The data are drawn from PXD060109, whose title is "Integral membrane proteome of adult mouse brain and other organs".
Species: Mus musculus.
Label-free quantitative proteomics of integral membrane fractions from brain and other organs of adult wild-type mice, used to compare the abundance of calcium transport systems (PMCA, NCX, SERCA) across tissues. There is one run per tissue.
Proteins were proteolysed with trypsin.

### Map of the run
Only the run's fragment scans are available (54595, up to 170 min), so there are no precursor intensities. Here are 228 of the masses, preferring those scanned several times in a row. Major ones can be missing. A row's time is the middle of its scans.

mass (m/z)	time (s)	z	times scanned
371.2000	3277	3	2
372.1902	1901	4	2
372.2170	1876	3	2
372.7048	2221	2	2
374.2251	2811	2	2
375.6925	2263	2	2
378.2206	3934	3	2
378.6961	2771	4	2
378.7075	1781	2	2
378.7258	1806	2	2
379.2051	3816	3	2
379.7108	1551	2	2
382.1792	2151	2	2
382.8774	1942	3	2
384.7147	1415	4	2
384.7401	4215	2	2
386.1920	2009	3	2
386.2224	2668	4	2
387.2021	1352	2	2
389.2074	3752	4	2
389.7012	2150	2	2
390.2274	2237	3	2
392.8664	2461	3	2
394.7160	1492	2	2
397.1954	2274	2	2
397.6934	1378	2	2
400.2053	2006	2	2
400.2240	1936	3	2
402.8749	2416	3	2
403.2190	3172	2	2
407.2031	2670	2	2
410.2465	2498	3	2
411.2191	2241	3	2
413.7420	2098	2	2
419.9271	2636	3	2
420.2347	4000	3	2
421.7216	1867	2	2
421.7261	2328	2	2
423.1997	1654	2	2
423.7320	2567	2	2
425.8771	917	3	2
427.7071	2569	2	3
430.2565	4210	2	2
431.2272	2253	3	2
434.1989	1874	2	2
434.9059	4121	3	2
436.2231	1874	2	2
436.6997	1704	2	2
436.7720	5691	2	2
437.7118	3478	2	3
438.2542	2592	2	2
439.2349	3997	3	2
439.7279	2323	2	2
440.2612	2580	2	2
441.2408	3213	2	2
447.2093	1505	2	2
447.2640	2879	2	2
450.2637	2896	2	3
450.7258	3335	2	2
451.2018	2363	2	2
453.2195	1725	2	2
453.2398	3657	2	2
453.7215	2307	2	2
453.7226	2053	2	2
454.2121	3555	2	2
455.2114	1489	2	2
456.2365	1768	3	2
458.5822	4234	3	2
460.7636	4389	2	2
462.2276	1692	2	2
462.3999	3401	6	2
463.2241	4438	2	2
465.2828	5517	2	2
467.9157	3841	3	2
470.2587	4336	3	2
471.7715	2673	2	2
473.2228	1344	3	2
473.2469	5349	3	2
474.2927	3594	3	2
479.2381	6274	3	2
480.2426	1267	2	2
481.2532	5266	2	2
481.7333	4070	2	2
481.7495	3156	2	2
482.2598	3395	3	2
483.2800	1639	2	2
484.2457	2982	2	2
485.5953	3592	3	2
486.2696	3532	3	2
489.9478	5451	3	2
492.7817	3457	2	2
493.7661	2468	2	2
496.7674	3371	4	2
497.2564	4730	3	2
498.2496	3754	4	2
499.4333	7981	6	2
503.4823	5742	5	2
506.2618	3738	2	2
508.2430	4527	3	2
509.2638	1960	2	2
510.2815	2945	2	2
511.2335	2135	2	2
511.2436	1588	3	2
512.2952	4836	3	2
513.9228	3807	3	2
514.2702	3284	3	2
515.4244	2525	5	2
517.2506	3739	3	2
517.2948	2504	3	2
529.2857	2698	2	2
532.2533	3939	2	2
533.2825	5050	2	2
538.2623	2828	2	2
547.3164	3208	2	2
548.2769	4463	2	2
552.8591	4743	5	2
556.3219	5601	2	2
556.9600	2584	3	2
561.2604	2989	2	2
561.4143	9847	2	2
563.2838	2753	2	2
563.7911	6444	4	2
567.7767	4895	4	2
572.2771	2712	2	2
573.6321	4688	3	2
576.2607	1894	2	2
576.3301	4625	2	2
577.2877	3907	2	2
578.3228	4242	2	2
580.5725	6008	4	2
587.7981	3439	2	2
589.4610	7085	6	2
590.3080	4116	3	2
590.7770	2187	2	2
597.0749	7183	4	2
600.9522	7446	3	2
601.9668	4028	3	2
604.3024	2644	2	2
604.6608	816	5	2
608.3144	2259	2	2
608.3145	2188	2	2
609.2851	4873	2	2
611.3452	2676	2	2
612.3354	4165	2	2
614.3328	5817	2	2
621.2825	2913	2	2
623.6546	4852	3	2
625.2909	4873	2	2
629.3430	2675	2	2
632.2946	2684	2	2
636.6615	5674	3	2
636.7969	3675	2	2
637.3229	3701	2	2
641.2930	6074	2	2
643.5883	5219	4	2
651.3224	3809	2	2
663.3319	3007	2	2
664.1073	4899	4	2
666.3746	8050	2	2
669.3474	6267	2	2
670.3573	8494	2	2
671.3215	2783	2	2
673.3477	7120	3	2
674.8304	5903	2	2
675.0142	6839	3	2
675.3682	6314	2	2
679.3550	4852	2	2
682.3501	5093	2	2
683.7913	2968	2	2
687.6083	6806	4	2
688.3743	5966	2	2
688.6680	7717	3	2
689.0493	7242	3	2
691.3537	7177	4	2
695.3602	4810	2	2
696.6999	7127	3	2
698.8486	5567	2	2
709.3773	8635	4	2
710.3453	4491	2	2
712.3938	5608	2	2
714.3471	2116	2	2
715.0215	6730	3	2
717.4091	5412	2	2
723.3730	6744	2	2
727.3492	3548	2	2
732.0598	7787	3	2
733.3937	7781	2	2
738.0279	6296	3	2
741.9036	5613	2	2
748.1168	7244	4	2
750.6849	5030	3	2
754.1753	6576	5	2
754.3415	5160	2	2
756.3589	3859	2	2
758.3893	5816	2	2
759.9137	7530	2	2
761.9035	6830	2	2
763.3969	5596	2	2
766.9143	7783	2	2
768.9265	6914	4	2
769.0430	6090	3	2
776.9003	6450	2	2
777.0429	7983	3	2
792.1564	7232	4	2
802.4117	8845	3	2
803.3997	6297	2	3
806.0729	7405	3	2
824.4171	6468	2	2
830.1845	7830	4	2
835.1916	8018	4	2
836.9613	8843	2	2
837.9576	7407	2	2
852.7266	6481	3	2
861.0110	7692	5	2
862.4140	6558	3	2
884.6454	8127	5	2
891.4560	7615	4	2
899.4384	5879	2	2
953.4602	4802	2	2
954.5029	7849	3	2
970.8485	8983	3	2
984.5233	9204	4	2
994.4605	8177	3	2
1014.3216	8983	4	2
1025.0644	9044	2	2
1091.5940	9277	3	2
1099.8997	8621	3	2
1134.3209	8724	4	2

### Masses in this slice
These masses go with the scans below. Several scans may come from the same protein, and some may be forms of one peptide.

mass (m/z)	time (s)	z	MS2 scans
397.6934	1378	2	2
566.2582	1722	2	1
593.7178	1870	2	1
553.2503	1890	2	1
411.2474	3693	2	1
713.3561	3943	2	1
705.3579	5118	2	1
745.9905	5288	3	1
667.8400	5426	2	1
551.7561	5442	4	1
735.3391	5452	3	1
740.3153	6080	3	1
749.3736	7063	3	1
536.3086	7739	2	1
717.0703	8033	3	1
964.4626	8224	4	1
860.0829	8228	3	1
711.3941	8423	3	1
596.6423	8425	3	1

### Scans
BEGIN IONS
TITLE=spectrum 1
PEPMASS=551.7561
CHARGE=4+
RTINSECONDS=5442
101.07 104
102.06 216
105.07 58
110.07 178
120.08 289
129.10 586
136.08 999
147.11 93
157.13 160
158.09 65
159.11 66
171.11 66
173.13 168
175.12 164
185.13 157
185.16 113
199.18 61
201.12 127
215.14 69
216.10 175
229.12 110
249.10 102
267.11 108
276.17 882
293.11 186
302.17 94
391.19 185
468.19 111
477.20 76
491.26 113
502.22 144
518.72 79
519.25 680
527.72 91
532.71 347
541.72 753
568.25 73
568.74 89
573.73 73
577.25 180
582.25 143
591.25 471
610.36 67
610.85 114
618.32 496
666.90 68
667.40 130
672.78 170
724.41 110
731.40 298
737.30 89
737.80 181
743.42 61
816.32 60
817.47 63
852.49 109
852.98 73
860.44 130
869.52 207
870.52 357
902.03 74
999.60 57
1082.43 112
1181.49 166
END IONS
Hits:
#1 EHGGAHYSNEVYELVQDTR, 99%
From: GTPase IMAP family member 1 (Gimap1, P70224)
What each peak is:
imm(Q)	101.07
a1	102.06
imm(H)	110.07
imm(Y)	136.08
y1-NH3	158.09
y1	175.12
int(EV-CO)	201.12
int(EV)	229.12
b2-H2O	249.10
b2	267.11
y2	276.17
int(YE)	293.11
y3	391.19
b9-H2O++	468.19
b9++	477.20
y4-NH3	502.22
y4	519.25
b10-H2O++	532.71
b10++	541.72
b11-H2O++	582.25
b11++	591.25
y5	618.32
b12++	672.78
y6	731.40
b13++	737.30
y7	860.44
b10	1082.43
b11	1181.49

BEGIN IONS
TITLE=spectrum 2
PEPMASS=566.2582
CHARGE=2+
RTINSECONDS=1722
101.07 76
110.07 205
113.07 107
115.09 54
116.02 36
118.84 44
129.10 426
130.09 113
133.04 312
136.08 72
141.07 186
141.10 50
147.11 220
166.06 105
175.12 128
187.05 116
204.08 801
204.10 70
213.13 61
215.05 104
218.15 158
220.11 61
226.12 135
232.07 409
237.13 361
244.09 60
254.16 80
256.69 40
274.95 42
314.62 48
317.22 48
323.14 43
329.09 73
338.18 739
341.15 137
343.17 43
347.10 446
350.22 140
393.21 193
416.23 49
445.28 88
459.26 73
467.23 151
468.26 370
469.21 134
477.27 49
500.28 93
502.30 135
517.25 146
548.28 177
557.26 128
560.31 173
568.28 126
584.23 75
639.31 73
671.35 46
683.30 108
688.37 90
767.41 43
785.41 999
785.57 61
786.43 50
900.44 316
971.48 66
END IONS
Hits:
#1 C(+57.02)ADPQDQVAK, 99%
From: GTPase IMAP family member 1 (Gimap1, P70224)
What each peak is:
imm(Q)	101.07
y1-H2O	129.10
y1-NH3	130.09
a1	133.04
y1	147.11
a2	204.08
y2	218.15
int(PQ)	226.12
b2	232.07
int(QD)	244.09
y3	317.22
b3-H2O	329.09
int(DPQ)	341.15
b3	347.10
y7++	393.21
y4	445.28
int(PQDQ)	469.21
prec-H2O++	557.26
y5	560.31
int(PQDQVA)	639.31
y6-NH3	671.35
y6	688.37
y7-H2O	767.41
y7	785.41
y8	900.44
y9	971.48

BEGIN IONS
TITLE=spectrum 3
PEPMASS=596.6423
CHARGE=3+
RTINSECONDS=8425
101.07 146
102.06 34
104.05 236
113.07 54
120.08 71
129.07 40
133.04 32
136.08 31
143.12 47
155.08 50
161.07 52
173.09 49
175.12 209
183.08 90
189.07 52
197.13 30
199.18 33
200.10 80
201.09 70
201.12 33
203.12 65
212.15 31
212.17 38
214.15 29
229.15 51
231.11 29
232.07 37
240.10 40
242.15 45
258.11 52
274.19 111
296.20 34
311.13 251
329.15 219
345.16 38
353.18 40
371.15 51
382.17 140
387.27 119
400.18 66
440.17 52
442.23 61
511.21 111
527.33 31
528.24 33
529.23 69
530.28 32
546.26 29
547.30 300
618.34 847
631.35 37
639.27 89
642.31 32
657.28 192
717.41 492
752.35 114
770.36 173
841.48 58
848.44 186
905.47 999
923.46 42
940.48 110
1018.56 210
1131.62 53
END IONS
Hits:
#1 EAQAEQLLGMVAC(+57.02)LVR, 99%
From: GTPase IMAP family member 1 (Gimap1, P70224)
What each peak is:
imm(Q)	101.07
a1	102.06
imm(M)	104.05
imm(C(cam))	133.04
int(GM-CO)	161.07
a2	173.09
y1	175.12
b2-H2O	183.08
int(GM)	189.07
int(AQ)	200.10
b2	201.09
int(AC(+57.02))	232.07
int(EQ-H2O)	240.10
int(EQ)	258.11
y2	274.19
b3-H2O	311.13
b3	329.15
int(AC(+57.02)L)	345.16
b4-H2O	382.17
y3	387.27
b4	400.18
int(AEQL)	442.23
b5-H2O	511.21
b5	529.23
y4-NH3	530.28
y4	547.30
y5	618.34
b6-H2O	639.27
b6	657.28
y6	717.41
b7-H2O	752.35
b7	770.36
y7	848.44
y8	905.47
b9	940.48
y9	1018.56
y10	1131.62

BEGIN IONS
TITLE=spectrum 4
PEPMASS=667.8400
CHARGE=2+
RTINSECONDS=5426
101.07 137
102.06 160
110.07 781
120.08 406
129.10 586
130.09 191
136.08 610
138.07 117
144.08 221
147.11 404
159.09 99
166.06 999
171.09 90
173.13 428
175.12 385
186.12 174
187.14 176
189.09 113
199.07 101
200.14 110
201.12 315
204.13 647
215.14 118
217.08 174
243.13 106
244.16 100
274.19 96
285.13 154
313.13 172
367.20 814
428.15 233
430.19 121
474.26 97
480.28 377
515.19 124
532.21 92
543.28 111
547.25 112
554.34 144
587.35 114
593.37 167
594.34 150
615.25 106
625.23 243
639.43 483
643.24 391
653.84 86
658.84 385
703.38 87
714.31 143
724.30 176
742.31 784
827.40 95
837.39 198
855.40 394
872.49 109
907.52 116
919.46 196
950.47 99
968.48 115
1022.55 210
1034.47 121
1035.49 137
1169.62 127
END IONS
Hits:
#1 (+27.99)-HFDSQVIIYGK, 90%
From: Phosphatidylinositol-3-phosphatase SAC1 (Sacm1l, Q9EP69)
What each peak is:
imm(Q)	101.07
imm(H)	110.07
imm(F)	120.08
y1-H2O	129.10
y1-NH3	130.09
imm(Y)	136.08
a1	138.07
y1	147.11
b1	166.06
y2-H2O	186.12
y2	204.13
a2	285.13
b2	313.13
y3	367.20
b3	428.15
int(DSQV)	430.19
y4	480.28
b4	515.19
y5	593.37
a5	615.25
b5-H2O	625.23
b5	643.24
prec-H2O++	658.84
b6-H2O	724.30
b6	742.31
a7	827.40
b7-H2O	837.39
b7	855.40
y8	907.52
b8-H2O	950.47
b8	968.48
y9	1022.55
y10	1169.62

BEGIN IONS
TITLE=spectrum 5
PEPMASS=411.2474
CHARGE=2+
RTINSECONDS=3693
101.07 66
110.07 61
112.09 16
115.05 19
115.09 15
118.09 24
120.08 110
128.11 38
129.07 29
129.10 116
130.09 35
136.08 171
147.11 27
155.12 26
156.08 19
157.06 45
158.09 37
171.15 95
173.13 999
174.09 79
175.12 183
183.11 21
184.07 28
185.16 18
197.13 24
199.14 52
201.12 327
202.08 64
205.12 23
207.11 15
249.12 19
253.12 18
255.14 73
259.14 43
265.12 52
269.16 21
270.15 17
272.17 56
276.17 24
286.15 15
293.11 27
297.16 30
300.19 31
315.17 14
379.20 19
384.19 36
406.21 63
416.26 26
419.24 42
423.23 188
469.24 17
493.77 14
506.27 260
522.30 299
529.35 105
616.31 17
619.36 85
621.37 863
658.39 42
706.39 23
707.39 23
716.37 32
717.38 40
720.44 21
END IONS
Hits:
#1 TVVVFTR, 99%
From: GTPase IMAP family member 1 (Gimap1, P70224)
What each peak is:
imm(R-NH3)	112.09
imm(F)	120.08
y1-NH3	158.09
int(VV-CO)	171.15
a2	173.13
y1	175.12
b2-H2O	183.11
int(VV)	199.14
b2	201.12
int(FT)	249.12
y2-NH3	259.14
y2	276.17
b3	300.19
y3-NH3	406.21
y3	423.23
y4	522.30
y5	621.37
y6	720.44

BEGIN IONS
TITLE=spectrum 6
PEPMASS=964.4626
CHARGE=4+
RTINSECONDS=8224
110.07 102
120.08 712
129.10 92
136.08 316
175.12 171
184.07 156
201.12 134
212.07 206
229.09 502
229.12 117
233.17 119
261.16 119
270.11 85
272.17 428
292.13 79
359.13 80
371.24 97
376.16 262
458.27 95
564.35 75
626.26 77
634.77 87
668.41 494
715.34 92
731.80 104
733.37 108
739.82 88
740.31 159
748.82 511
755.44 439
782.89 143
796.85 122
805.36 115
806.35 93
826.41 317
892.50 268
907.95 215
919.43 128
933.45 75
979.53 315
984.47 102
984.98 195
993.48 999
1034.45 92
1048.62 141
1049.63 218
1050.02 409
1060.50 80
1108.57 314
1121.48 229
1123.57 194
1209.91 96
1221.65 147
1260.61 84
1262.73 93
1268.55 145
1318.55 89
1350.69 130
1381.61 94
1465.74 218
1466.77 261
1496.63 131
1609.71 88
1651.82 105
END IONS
Hits:
#1 NNFSDGFRQDSIDLFLGNYSVDELESHSPLSVPR, 99%
From: Phosphatidylinositol-3-phosphatase SAC1 (Sacm1l, Q9EP69)
What each peak is:
imm(H)	110.07
imm(F)	120.08
imm(Y)	136.08
y1	175.12
int(SI)	201.12
b2-NH3	212.07
b2	229.09
int(ID)	229.12
int(LF-CO)	233.17
int(LF)	261.16
y2	272.17
b3-NH3	359.13
y3	371.24
b3	376.16
y4	458.27
b11-NH3++	626.26
b11++	634.77
y6	668.41
y13++	733.37
b13-H2O++	739.82
b13-NH3++	740.31
b13++	748.82
y7	755.44
y14++	782.89
b14-NH3++	796.85
b14++	805.36
y15++	826.41
y8	892.50
y16++	907.95
y9	979.53
y18-H2O++	984.47
y18-NH3++	984.98
y18++	993.48
y19++	1050.02
y10	1108.57
y20++	1123.57
y11	1221.65
b11	1268.55
y12	1350.69
b12	1381.61
y13	1465.74
b13	1496.63
b14	1609.71
y15	1651.82

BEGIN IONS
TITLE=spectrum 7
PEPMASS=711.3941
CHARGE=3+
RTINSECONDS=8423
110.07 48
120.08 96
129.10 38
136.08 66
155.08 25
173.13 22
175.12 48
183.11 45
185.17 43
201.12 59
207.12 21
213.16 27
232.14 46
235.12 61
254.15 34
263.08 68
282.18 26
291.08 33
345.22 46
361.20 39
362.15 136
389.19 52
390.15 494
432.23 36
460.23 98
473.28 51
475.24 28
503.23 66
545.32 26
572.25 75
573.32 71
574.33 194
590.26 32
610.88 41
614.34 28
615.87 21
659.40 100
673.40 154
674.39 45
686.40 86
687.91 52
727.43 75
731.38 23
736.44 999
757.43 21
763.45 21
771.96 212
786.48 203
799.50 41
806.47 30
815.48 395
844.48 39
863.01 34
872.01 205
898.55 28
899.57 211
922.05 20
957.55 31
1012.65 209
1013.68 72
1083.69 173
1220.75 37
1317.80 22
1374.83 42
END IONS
Hits:
#1 C(+39.99)FVLSAPGPHALLLVTQLGR, 75%
From: GTPase IMAP family member 1 (Gimap1, P70224), if the peptide is right
What each peak is:
imm(H)	110.07
imm(F)	120.08
int(PG)	155.08
int(LS-CO)	173.13
y1	175.12
int(LS-H2O)	183.11
int(VL-CO)	185.17
int(LS)	201.12
int(PH-CO)	207.12
int(VL)	213.16
y2	232.14
int(PH)	235.12
a2	263.08
b2	291.08
y3	345.22
a3	362.15
int(PGPH)	389.19
b3	390.15
int(PGPHA)	460.23
y4	473.28
a4	475.24
b4	503.23
b5-H2O	572.25
y5	574.33
b5	590.26
y11++	610.88
y12++	659.40
y6	673.40
y13++	687.91
y14-H2O++	727.43
y14++	736.44
y15-NH3++	763.45
y15++	771.96
y7	786.48
y16-H2O++	806.47
y16++	815.48
y17-H2O++	863.01
y17++	872.01
y8	899.57
y9	1012.65
y10	1083.69
y11	1220.75
y12	1317.80
y13	1374.83

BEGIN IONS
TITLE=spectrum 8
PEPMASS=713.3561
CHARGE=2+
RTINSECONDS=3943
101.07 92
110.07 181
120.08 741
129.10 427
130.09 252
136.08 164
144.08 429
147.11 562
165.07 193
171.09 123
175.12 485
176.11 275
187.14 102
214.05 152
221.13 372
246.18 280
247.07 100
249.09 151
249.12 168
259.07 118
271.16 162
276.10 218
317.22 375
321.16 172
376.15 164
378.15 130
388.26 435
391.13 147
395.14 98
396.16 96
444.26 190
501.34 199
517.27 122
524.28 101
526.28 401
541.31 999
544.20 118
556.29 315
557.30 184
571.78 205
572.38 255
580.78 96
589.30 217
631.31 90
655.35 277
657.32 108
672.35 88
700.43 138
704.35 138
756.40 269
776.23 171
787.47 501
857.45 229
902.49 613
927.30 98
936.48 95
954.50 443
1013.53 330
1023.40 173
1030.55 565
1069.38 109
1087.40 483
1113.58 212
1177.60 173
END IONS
Hits:
#1 FTM(+15.99)QDSQALAAVK, 99%
From: GTPase IMAP family member 1 (Gimap1, P70224)
What each peak is:
imm(Q)	101.07
imm(F)	120.08
y1-H2O	129.10
y1-NH3	130.09
y1	147.11
a2	221.13
y2	246.18
int(TM(+15.99))	249.09
b2	249.12
int(M(+15.99)Q)	276.10
y3	317.22
b3-H2O	378.15
y4	388.26
int(M(+15.99)QD)	391.13
b3	396.16
y5	501.34
y11-CH4SO++	557.30
y6	572.38
y11-NH3++	580.78
y11++	589.30
y12-NH3++	631.31
y7	700.43
prec-H2O++	704.35
y8	787.47
y9	902.49
y10-NH3	1013.53
y10	1030.55
y11-CH4SO	1113.58
y11	1177.60

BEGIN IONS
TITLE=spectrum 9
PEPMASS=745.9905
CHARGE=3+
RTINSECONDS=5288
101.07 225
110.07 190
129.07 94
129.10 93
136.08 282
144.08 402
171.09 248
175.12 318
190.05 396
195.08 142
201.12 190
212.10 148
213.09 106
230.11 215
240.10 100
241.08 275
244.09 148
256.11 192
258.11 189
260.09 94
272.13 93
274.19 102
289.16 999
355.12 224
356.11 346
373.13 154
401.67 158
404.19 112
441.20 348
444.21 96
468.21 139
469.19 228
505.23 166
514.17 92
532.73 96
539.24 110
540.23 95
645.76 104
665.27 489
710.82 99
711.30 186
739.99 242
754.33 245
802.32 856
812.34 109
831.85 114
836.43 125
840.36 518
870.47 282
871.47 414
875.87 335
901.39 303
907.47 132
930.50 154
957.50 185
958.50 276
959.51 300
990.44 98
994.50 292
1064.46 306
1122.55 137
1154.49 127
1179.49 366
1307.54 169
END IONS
Hits:
#1 QEDLAGDSLQDYVHC(+57.02)TDNR, 99%
From: GTPase IMAP family member 1 (Gimap1, P70224)
What each peak is:
a1	101.07
imm(H)	110.07
int(AG)	129.07
imm(Y)	136.08
y1	175.12
int(SL)	201.12
a2	230.11
b2-H2O	240.10
b2-NH3	241.08
int(QD)	244.09
b2	258.11
int(GDS)	260.09
y2-NH3	272.13
y2	289.16
b3-H2O	355.12
b3-NH3	356.11
b3	373.13
y6++	401.67
y3	404.19
int(DSLQ)	444.21
b4-H2O	468.21
b4-NH3	469.19
y4	505.23
int(HC(+57.02)TD)	514.17
y8++	532.73
b5-H2O	539.24
b5-NH3	540.23
y10-NH3++	645.76
y5	665.27
y11++	710.82
prec-H2O+++	739.99
y12++	754.33
y6	802.32
y14-NH3++	831.85
y14++	840.36
y15++	875.87
y7	901.39
y8	1064.46
b11-H2O	1154.49
y9	1179.49
y10	1307.54

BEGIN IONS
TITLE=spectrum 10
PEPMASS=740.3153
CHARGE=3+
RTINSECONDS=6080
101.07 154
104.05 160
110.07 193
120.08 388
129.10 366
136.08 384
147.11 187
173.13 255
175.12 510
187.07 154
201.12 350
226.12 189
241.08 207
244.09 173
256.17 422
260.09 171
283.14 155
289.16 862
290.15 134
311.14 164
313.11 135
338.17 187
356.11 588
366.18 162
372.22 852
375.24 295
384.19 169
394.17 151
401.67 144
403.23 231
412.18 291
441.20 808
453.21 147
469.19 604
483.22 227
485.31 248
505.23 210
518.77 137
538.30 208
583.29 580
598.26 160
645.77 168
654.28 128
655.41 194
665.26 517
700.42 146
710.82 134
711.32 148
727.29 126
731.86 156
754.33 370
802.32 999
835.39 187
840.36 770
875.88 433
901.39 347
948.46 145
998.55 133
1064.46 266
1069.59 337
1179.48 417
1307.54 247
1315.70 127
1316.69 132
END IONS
Against scan 9, this peptide measures about 17.03 Da lighter. Shared peaks include scan 9's y7, y8, y9, y10, y11++, y12++, y14++ and y15++. Shifted by that mass: that scan's b2 to 241.08, b3 to 356.11.
Hits:
#1 (-17.03)-QEDLAGDSLQDYVHC(+57.02)TDNR, 99%
From: GTPase IMAP family member 1 (Gimap1, P70224)
What each peak is:
imm(Q)	101.07
imm(H)	110.07
imm(Y)	136.08
int(SL-CO)	173.13
y1	175.12
int(SL)	201.12
b2	241.08
int(QD)	244.09
int(GDS)	260.09
y2	289.16
b3	356.11
y6++	401.67
a4	441.20
b4	469.19
y4	505.23
y10-NH3++	645.77
y10++	654.28
y5	665.26
y11++	710.82
y11++ isotope	711.32
y12++	754.33
y6	802.32
y14++	840.36
y15++	875.88
y7	901.39
y8	1064.46
y9	1179.48
y10	1307.54

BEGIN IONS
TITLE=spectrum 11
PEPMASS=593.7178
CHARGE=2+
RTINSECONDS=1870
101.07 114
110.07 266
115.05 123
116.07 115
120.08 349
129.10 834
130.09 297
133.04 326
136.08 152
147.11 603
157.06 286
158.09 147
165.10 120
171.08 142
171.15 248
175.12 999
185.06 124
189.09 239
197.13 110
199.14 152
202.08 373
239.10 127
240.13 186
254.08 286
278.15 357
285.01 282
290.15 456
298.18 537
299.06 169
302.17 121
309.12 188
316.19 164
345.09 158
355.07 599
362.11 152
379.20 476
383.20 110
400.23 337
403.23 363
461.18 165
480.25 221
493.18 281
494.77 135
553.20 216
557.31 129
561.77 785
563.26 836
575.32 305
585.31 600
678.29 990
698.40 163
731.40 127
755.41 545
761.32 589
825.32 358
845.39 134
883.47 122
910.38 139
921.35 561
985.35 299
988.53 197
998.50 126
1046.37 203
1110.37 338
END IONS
Hits:
#1 SNC(+57.02)M(+15.99)DC(+57.02)LDR, 99%
From: Phosphatidylinositol-3-phosphatase SAC1 (Sacm1l, Q9EP69)
What each peak is:
imm(C(cam))	133.04
y1-NH3	158.09
y1	175.12
b2-NH3	185.06
b2	202.08
y2	290.15
b3-NH3	345.09
b3	362.11
y3	403.23
y7-CH4SO++	461.18
y7++	493.18
y4	563.26
y5	678.29
y6-CH4SO	761.32
y6	825.32
y7-CH4SO	921.35
y7	985.35
Probable co-eluting peptide: STDQGLGQPQR (2+), giving b2 189.09, y3 400.23, y5 585.31, y7 755.41, y8 883.47, y9 998.50

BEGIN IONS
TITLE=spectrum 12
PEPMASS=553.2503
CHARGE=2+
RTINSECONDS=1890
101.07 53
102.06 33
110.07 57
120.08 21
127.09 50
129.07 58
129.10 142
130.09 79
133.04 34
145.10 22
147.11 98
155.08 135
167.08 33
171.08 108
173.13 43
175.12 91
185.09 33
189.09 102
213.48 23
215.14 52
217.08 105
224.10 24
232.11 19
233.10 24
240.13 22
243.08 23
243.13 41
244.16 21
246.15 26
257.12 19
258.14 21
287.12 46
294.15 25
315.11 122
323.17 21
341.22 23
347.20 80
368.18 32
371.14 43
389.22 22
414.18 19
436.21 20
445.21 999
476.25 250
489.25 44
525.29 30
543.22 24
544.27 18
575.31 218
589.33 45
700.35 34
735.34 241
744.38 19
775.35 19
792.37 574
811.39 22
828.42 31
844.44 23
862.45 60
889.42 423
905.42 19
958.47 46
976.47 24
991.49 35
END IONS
Hits:
#1 TDPGC(+57.02)VETAR, 99%
From: GTPase IMAP family member 1 (Gimap1, P70224)
What each peak is:
imm(E)	102.06
int(PG-CO)	127.09
imm(C(cam))	133.04
int(PG)	155.08
y1	175.12
a2	189.09
b2	217.08
y2	246.15
int(PGC(+57.02))	315.11
y3	347.20
y6++	368.18
y8-H2O++	436.21
y8++	445.21
y4	476.25
int(PGC(+57.02)VE)	543.22
y5	575.31
y6	735.34
y7	792.37
y8	889.42

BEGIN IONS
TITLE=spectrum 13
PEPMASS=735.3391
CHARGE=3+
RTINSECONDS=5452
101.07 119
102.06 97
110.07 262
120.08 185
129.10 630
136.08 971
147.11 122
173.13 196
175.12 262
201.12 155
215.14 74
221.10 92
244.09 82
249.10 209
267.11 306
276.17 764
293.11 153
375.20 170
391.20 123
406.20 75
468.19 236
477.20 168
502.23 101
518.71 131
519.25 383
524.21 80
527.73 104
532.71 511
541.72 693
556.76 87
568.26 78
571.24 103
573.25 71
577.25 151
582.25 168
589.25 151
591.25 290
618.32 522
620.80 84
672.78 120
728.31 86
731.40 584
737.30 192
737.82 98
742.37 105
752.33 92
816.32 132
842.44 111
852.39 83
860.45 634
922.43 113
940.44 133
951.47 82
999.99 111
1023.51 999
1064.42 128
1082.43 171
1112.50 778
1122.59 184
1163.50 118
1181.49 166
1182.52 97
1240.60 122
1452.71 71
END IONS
The same neutral mass as scan 1, in a different charge state and at about the same time. Shared peaks include that scan's b13++, y1, y2, y3, y4, y5, y6 and y7.
Hits:
#1 EHGGAHYSNEVYELVQDTR, 99%
From: GTPase IMAP family member 1 (Gimap1, P70224)
What each peak is:
imm(Q)	101.07
a1	102.06
imm(H)	110.07
imm(Y)	136.08
y1	175.12
int(NE)	244.09
b2-H2O	249.10
b2	267.11
y2	276.17
int(YE)	293.11
y3	391.20
int(YEL)	406.20
b9-H2O++	468.19
b9++	477.20
y4-NH3	502.23
y4	519.25
b10-H2O++	532.71
b10++	541.72
b6-H2O	571.24
b11-H2O++	582.25
b6	589.25
b11++	591.25
y5	618.32
b12++	672.78
b13-H2O++	728.31
y6	731.40
b13++	737.30
y7-H2O	842.44
y7	860.45
y8	1023.51
b10-H2O	1064.42
b10	1082.43
y9	1122.59
b11-H2O	1163.50
b11	1181.49
y12	1452.71
Probable co-eluting peptide: LSLEGDHSTPPSAYGSVKPYTNFDAER (4+), giving b2 201.12, y3 375.20, y7 852.39, b9 940.44, y9 1112.50, y10 1240.60

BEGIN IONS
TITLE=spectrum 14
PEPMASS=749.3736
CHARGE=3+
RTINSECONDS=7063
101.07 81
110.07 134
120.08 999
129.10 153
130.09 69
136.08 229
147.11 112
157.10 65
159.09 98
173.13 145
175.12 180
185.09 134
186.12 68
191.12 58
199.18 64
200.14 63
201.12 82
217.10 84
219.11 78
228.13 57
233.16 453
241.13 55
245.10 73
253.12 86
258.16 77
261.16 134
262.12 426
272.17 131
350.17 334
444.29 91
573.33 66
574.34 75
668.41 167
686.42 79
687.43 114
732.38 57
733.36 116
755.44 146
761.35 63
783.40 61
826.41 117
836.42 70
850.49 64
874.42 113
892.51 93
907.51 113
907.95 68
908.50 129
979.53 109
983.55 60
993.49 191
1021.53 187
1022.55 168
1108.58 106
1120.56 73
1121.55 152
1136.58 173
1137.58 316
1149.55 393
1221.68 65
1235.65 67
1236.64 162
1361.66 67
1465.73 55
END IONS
Compared with scan 6, this peptide measures about 1608.72 Da lighter. Shared peaks include that scan's y8, y9, y10, y13, y13++, y15++, y16++ and y18++.
Hits:
#1 FLGNYSVDELESHSPLSVPR, 99%
From: Phosphatidylinositol-3-phosphatase SAC1 (Sacm1l, Q9EP69)
What each peak is:
imm(H)	110.07
imm(F)	120.08
imm(Y)	136.08
int(SP-CO)	157.10
int(LS-CO)	173.13
y1	175.12
int(SP)	185.09
y3++	186.12
int(LS)	201.12
a2	233.16
b2	261.16
y2	272.17
int(YSV)	350.17
y6	668.41
y13++	733.36
y7	755.44
y15++	826.41
y8	892.51
y16++	907.95
y9	979.53
y18++	993.49
y10	1108.58
y13	1465.73

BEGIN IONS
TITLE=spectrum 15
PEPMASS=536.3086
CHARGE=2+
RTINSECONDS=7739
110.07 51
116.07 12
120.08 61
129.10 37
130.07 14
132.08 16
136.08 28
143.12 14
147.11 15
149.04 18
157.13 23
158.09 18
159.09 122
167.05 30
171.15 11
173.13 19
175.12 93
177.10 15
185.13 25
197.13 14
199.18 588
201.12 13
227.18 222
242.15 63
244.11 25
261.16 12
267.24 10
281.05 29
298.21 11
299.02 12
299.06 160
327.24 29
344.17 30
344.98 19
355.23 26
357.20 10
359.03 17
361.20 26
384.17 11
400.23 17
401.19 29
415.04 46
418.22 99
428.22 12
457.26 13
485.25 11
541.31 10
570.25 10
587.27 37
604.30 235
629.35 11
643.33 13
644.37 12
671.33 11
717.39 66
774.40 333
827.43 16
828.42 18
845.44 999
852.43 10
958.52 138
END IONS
Hits:
#1 LLAGLWGWR, 99%
From: GTPase IMAP family member 1 (Gimap1, P70224)
What each peak is:
int(LA-CO)	157.13
y1-NH3	158.09
imm(W)	159.09
y1	175.12
int(LA)	185.13
a2	199.18
b2	227.18
int(LAG)	242.15
int(WG)	244.11
b3	298.21
a4	327.24
y2-NH3	344.17
b4	355.23
y2	361.20
y3-NH3	401.19
y3	418.22
y4-NH3	587.27
y4	604.30
y5	717.39
y6	774.40
y7-NH3	828.42
y7	845.44
y8	958.52

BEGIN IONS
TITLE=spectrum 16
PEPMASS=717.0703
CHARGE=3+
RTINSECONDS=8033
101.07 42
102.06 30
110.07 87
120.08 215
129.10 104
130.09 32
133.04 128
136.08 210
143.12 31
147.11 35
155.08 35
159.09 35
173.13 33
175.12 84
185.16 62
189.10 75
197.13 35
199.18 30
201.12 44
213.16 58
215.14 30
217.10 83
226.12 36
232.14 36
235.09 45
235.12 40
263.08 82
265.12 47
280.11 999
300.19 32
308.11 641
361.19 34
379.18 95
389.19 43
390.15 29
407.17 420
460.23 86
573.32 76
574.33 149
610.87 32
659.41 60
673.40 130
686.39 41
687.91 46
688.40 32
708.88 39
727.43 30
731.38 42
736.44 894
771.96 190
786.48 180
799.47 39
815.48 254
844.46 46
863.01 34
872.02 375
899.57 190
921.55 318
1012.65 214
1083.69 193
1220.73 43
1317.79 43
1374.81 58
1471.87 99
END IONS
Hits:
#1 C(+57.02)FVLSAPGPHALLLVTQLGR, 99%
From: GTPase IMAP family member 1 (Gimap1, P70224)
What each peak is:
imm(Q)	101.07
imm(H)	110.07
imm(F)	120.08
a1	133.04
int(PG)	155.08
int(LS-CO)	173.13
y1	175.12
int(VL-CO)	185.16
int(LS)	201.12
int(VL)	213.16
int(APG)	226.12
y2	232.14
int(PH)	235.12
a2	280.11
int(VLS)	300.19
b2	308.11
a3	379.18
int(PGPH)	389.19
b3	407.17
int(PGPHA)	460.23
int(PGPHAL)	573.32
y5	574.33
y11++	610.87
y12++	659.41
y6	673.40
y13++	687.91
y14-H2O++	727.43
y14++	736.44
y15++	771.96
y7	786.48
y16++	815.48
y17-H2O++	863.01
y17++	872.02
y8	899.57
y18++	921.55
y9	1012.65
y10	1083.69
y11	1220.73
y12	1317.79
y13	1374.81
y14	1471.87

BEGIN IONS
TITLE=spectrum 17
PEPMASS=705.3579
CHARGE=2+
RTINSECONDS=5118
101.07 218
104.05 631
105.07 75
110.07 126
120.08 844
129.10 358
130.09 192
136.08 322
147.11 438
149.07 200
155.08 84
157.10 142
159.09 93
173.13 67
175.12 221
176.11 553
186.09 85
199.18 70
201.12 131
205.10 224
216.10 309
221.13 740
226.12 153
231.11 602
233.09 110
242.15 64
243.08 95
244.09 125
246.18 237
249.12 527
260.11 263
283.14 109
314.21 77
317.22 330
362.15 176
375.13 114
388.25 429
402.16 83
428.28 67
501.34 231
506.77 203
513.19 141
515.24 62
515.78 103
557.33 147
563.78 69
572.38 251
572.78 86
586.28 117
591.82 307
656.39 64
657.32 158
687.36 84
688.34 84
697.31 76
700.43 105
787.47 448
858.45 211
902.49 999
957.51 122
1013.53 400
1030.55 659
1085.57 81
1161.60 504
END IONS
Against scan 8, the neutral mass is about 16.00 Da lighter. The peaks in common include that scan's y3, y4, y5, y6, y7, y8, y9 and y10. Moved by the same mass: that scan's y11 to 1161.60.
Hits:
#1 FTMQDSQALAAVK, 99%
From: GTPase IMAP family member 1 (Gimap1, P70224)
What each peak is:
imm(Q)	101.07
imm(M)	104.05
imm(F)	120.08
y1-H2O	129.10
y1-NH3	130.09
y1	147.11
int(TM-CO)	205.10
int(SQ)	216.10
a2	221.13
b2-H2O	231.11
int(TM)	233.09
int(AAV)	242.15
int(QD)	244.09
y2	246.18
b2	249.12
int(MQ)	260.11
y3	317.22
b3-H2O	362.15
int(MQD)	375.13
y4	388.25
int(DSQA)	402.16
y5	501.34
y10-H2O++	506.77
y10++	515.78
y6	572.38
y11-NH3++	572.78
y7	700.43
y8	787.47
y9	902.49
y10-NH3	1013.53
y10	1030.55
y11	1161.60

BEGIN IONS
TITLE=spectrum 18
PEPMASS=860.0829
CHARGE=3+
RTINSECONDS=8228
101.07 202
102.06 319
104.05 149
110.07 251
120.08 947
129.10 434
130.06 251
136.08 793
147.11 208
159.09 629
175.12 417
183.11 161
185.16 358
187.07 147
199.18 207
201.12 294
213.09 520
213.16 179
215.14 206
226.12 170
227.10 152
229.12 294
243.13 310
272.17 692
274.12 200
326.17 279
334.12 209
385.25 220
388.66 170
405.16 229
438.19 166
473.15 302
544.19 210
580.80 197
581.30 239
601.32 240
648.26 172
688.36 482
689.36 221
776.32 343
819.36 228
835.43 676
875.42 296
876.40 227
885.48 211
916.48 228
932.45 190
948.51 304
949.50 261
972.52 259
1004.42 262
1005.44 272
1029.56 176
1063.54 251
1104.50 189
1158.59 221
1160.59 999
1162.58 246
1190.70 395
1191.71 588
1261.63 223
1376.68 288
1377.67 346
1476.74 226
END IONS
Hits:
#1 M(+15.99)WAGWQVEVVDTPDIFSSEIPR, 99%
From: GTPase IMAP family member 1 (Gimap1, P70224)
What each peak is:
imm(Q)	101.07
imm(E)	102.06
imm(M)	104.05
imm(F)	120.08
imm(W)	159.09
y1	175.12
int(VE-CO)	201.12
int(PD)	213.09
int(EI-CO)	215.14
int(VE)	229.12
int(EI)	243.13
y2	272.17
int(PDI)	326.17
b2	334.12
y3	385.25
b3	405.16
y10++	580.80
y10++ isotope	581.30
y5	601.32
b5	648.26
y6	688.36
b6	776.32
y7	835.43
y8	948.51
b8	1004.42
y9	1063.54
y10	1160.59
y11	1261.63
y12	1376.68
y12 isotope	1377.67

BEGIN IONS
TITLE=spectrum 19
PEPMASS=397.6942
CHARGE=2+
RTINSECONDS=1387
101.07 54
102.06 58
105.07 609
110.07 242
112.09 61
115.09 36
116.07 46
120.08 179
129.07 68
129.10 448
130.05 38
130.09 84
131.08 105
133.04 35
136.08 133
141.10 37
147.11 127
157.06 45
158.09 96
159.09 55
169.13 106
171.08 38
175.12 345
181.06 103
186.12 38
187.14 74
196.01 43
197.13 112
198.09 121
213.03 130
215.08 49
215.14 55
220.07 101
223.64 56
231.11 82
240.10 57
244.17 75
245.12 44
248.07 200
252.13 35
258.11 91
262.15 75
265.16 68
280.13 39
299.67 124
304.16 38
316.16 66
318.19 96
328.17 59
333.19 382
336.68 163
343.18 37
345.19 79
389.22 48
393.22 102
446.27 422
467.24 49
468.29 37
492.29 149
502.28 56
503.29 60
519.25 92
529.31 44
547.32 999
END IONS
Hits:
#1 SC(+57.02)TLASR, 99%
From: GTPase IMAP family member 1 (Gimap1, P70224)
What each peak is:
imm(R-NH3)	112.09
imm(C(cam))	133.04
y1-NH3	158.09
y1	175.12
a2	220.07
y4++	223.64
y2-NH3	245.12
b2	248.07
y2	262.15
y5-H2O++	265.16
y3-NH3	316.16
y3	333.19
y4	446.27
y5-H2O	529.31
y5	547.32

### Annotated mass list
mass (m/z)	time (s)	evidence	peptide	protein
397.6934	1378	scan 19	SC(+57.02)TLASR	Gimap1
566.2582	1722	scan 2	C(+57.02)ADPQDQVAK	Gimap1
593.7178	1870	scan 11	SNC(+57.02)M(+15.99)DC(+57.02)LDR	Sacm1l
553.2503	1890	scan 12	TDPGC(+57.02)VETAR	Gimap1
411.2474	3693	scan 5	TVVVFTR	Gimap1
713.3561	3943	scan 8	FTM(+15.99)QDSQALAAVK	Gimap1
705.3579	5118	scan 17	FTMQDSQALAAVK	Gimap1
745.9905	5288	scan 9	QEDLAGDSLQDYVHC(+57.02)TDNR	Gimap1
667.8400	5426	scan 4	(+27.99)-HFDSQVIIYGK	Sacm1l
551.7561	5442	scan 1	EHGGAHYSNEVYELVQDTR	Gimap1
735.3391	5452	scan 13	EHGGAHYSNEVYELVQDTR	Gimap1
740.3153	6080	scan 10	(-17.03)-QEDLAGDSLQDYVHC(+57.02)TDNR	Gimap1
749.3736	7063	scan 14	FLGNYSVDELESHSPLSVPR	Sacm1l
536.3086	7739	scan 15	LLAGLWGWR	Gimap1
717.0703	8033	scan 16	C(+57.02)FVLSAPGPHALLLVTQLGR	Gimap1
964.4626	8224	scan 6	NNFSDGFRQDSIDLFLGNYSVDELESHSPLSVPR	Sacm1l
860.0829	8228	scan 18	M(+15.99)WAGWQVEVVDTPDIFSSEIPR	Gimap1
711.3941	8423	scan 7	C(+39.99)FVLSAPGPHALLLVTQLGR (uncertain)	Gimap1, if the peptide is right
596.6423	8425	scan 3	EAQAEQLLGMVAC(+57.02)LVR	Gimap1

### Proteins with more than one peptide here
- Scans 1, 2, 3, 5, 8, 9, 10, 12, 13, 15, 16, 17, 18 and 19: 11 peptides of GTPase IMAP family member 1 (Gimap1, P70224). These scans cover residues 41-112, 123-148, 174-218 and 233-241 of its 277 residues. Scan 7 may belong here too.
- Scans 4, 6, 11 and 14: 4 peptides of Phosphatidylinositol-3-phosphatase SAC1 (Sacm1l, Q9EP69). These scans cover residues 291-301, 387-395 and 484-517 of its 587 residues.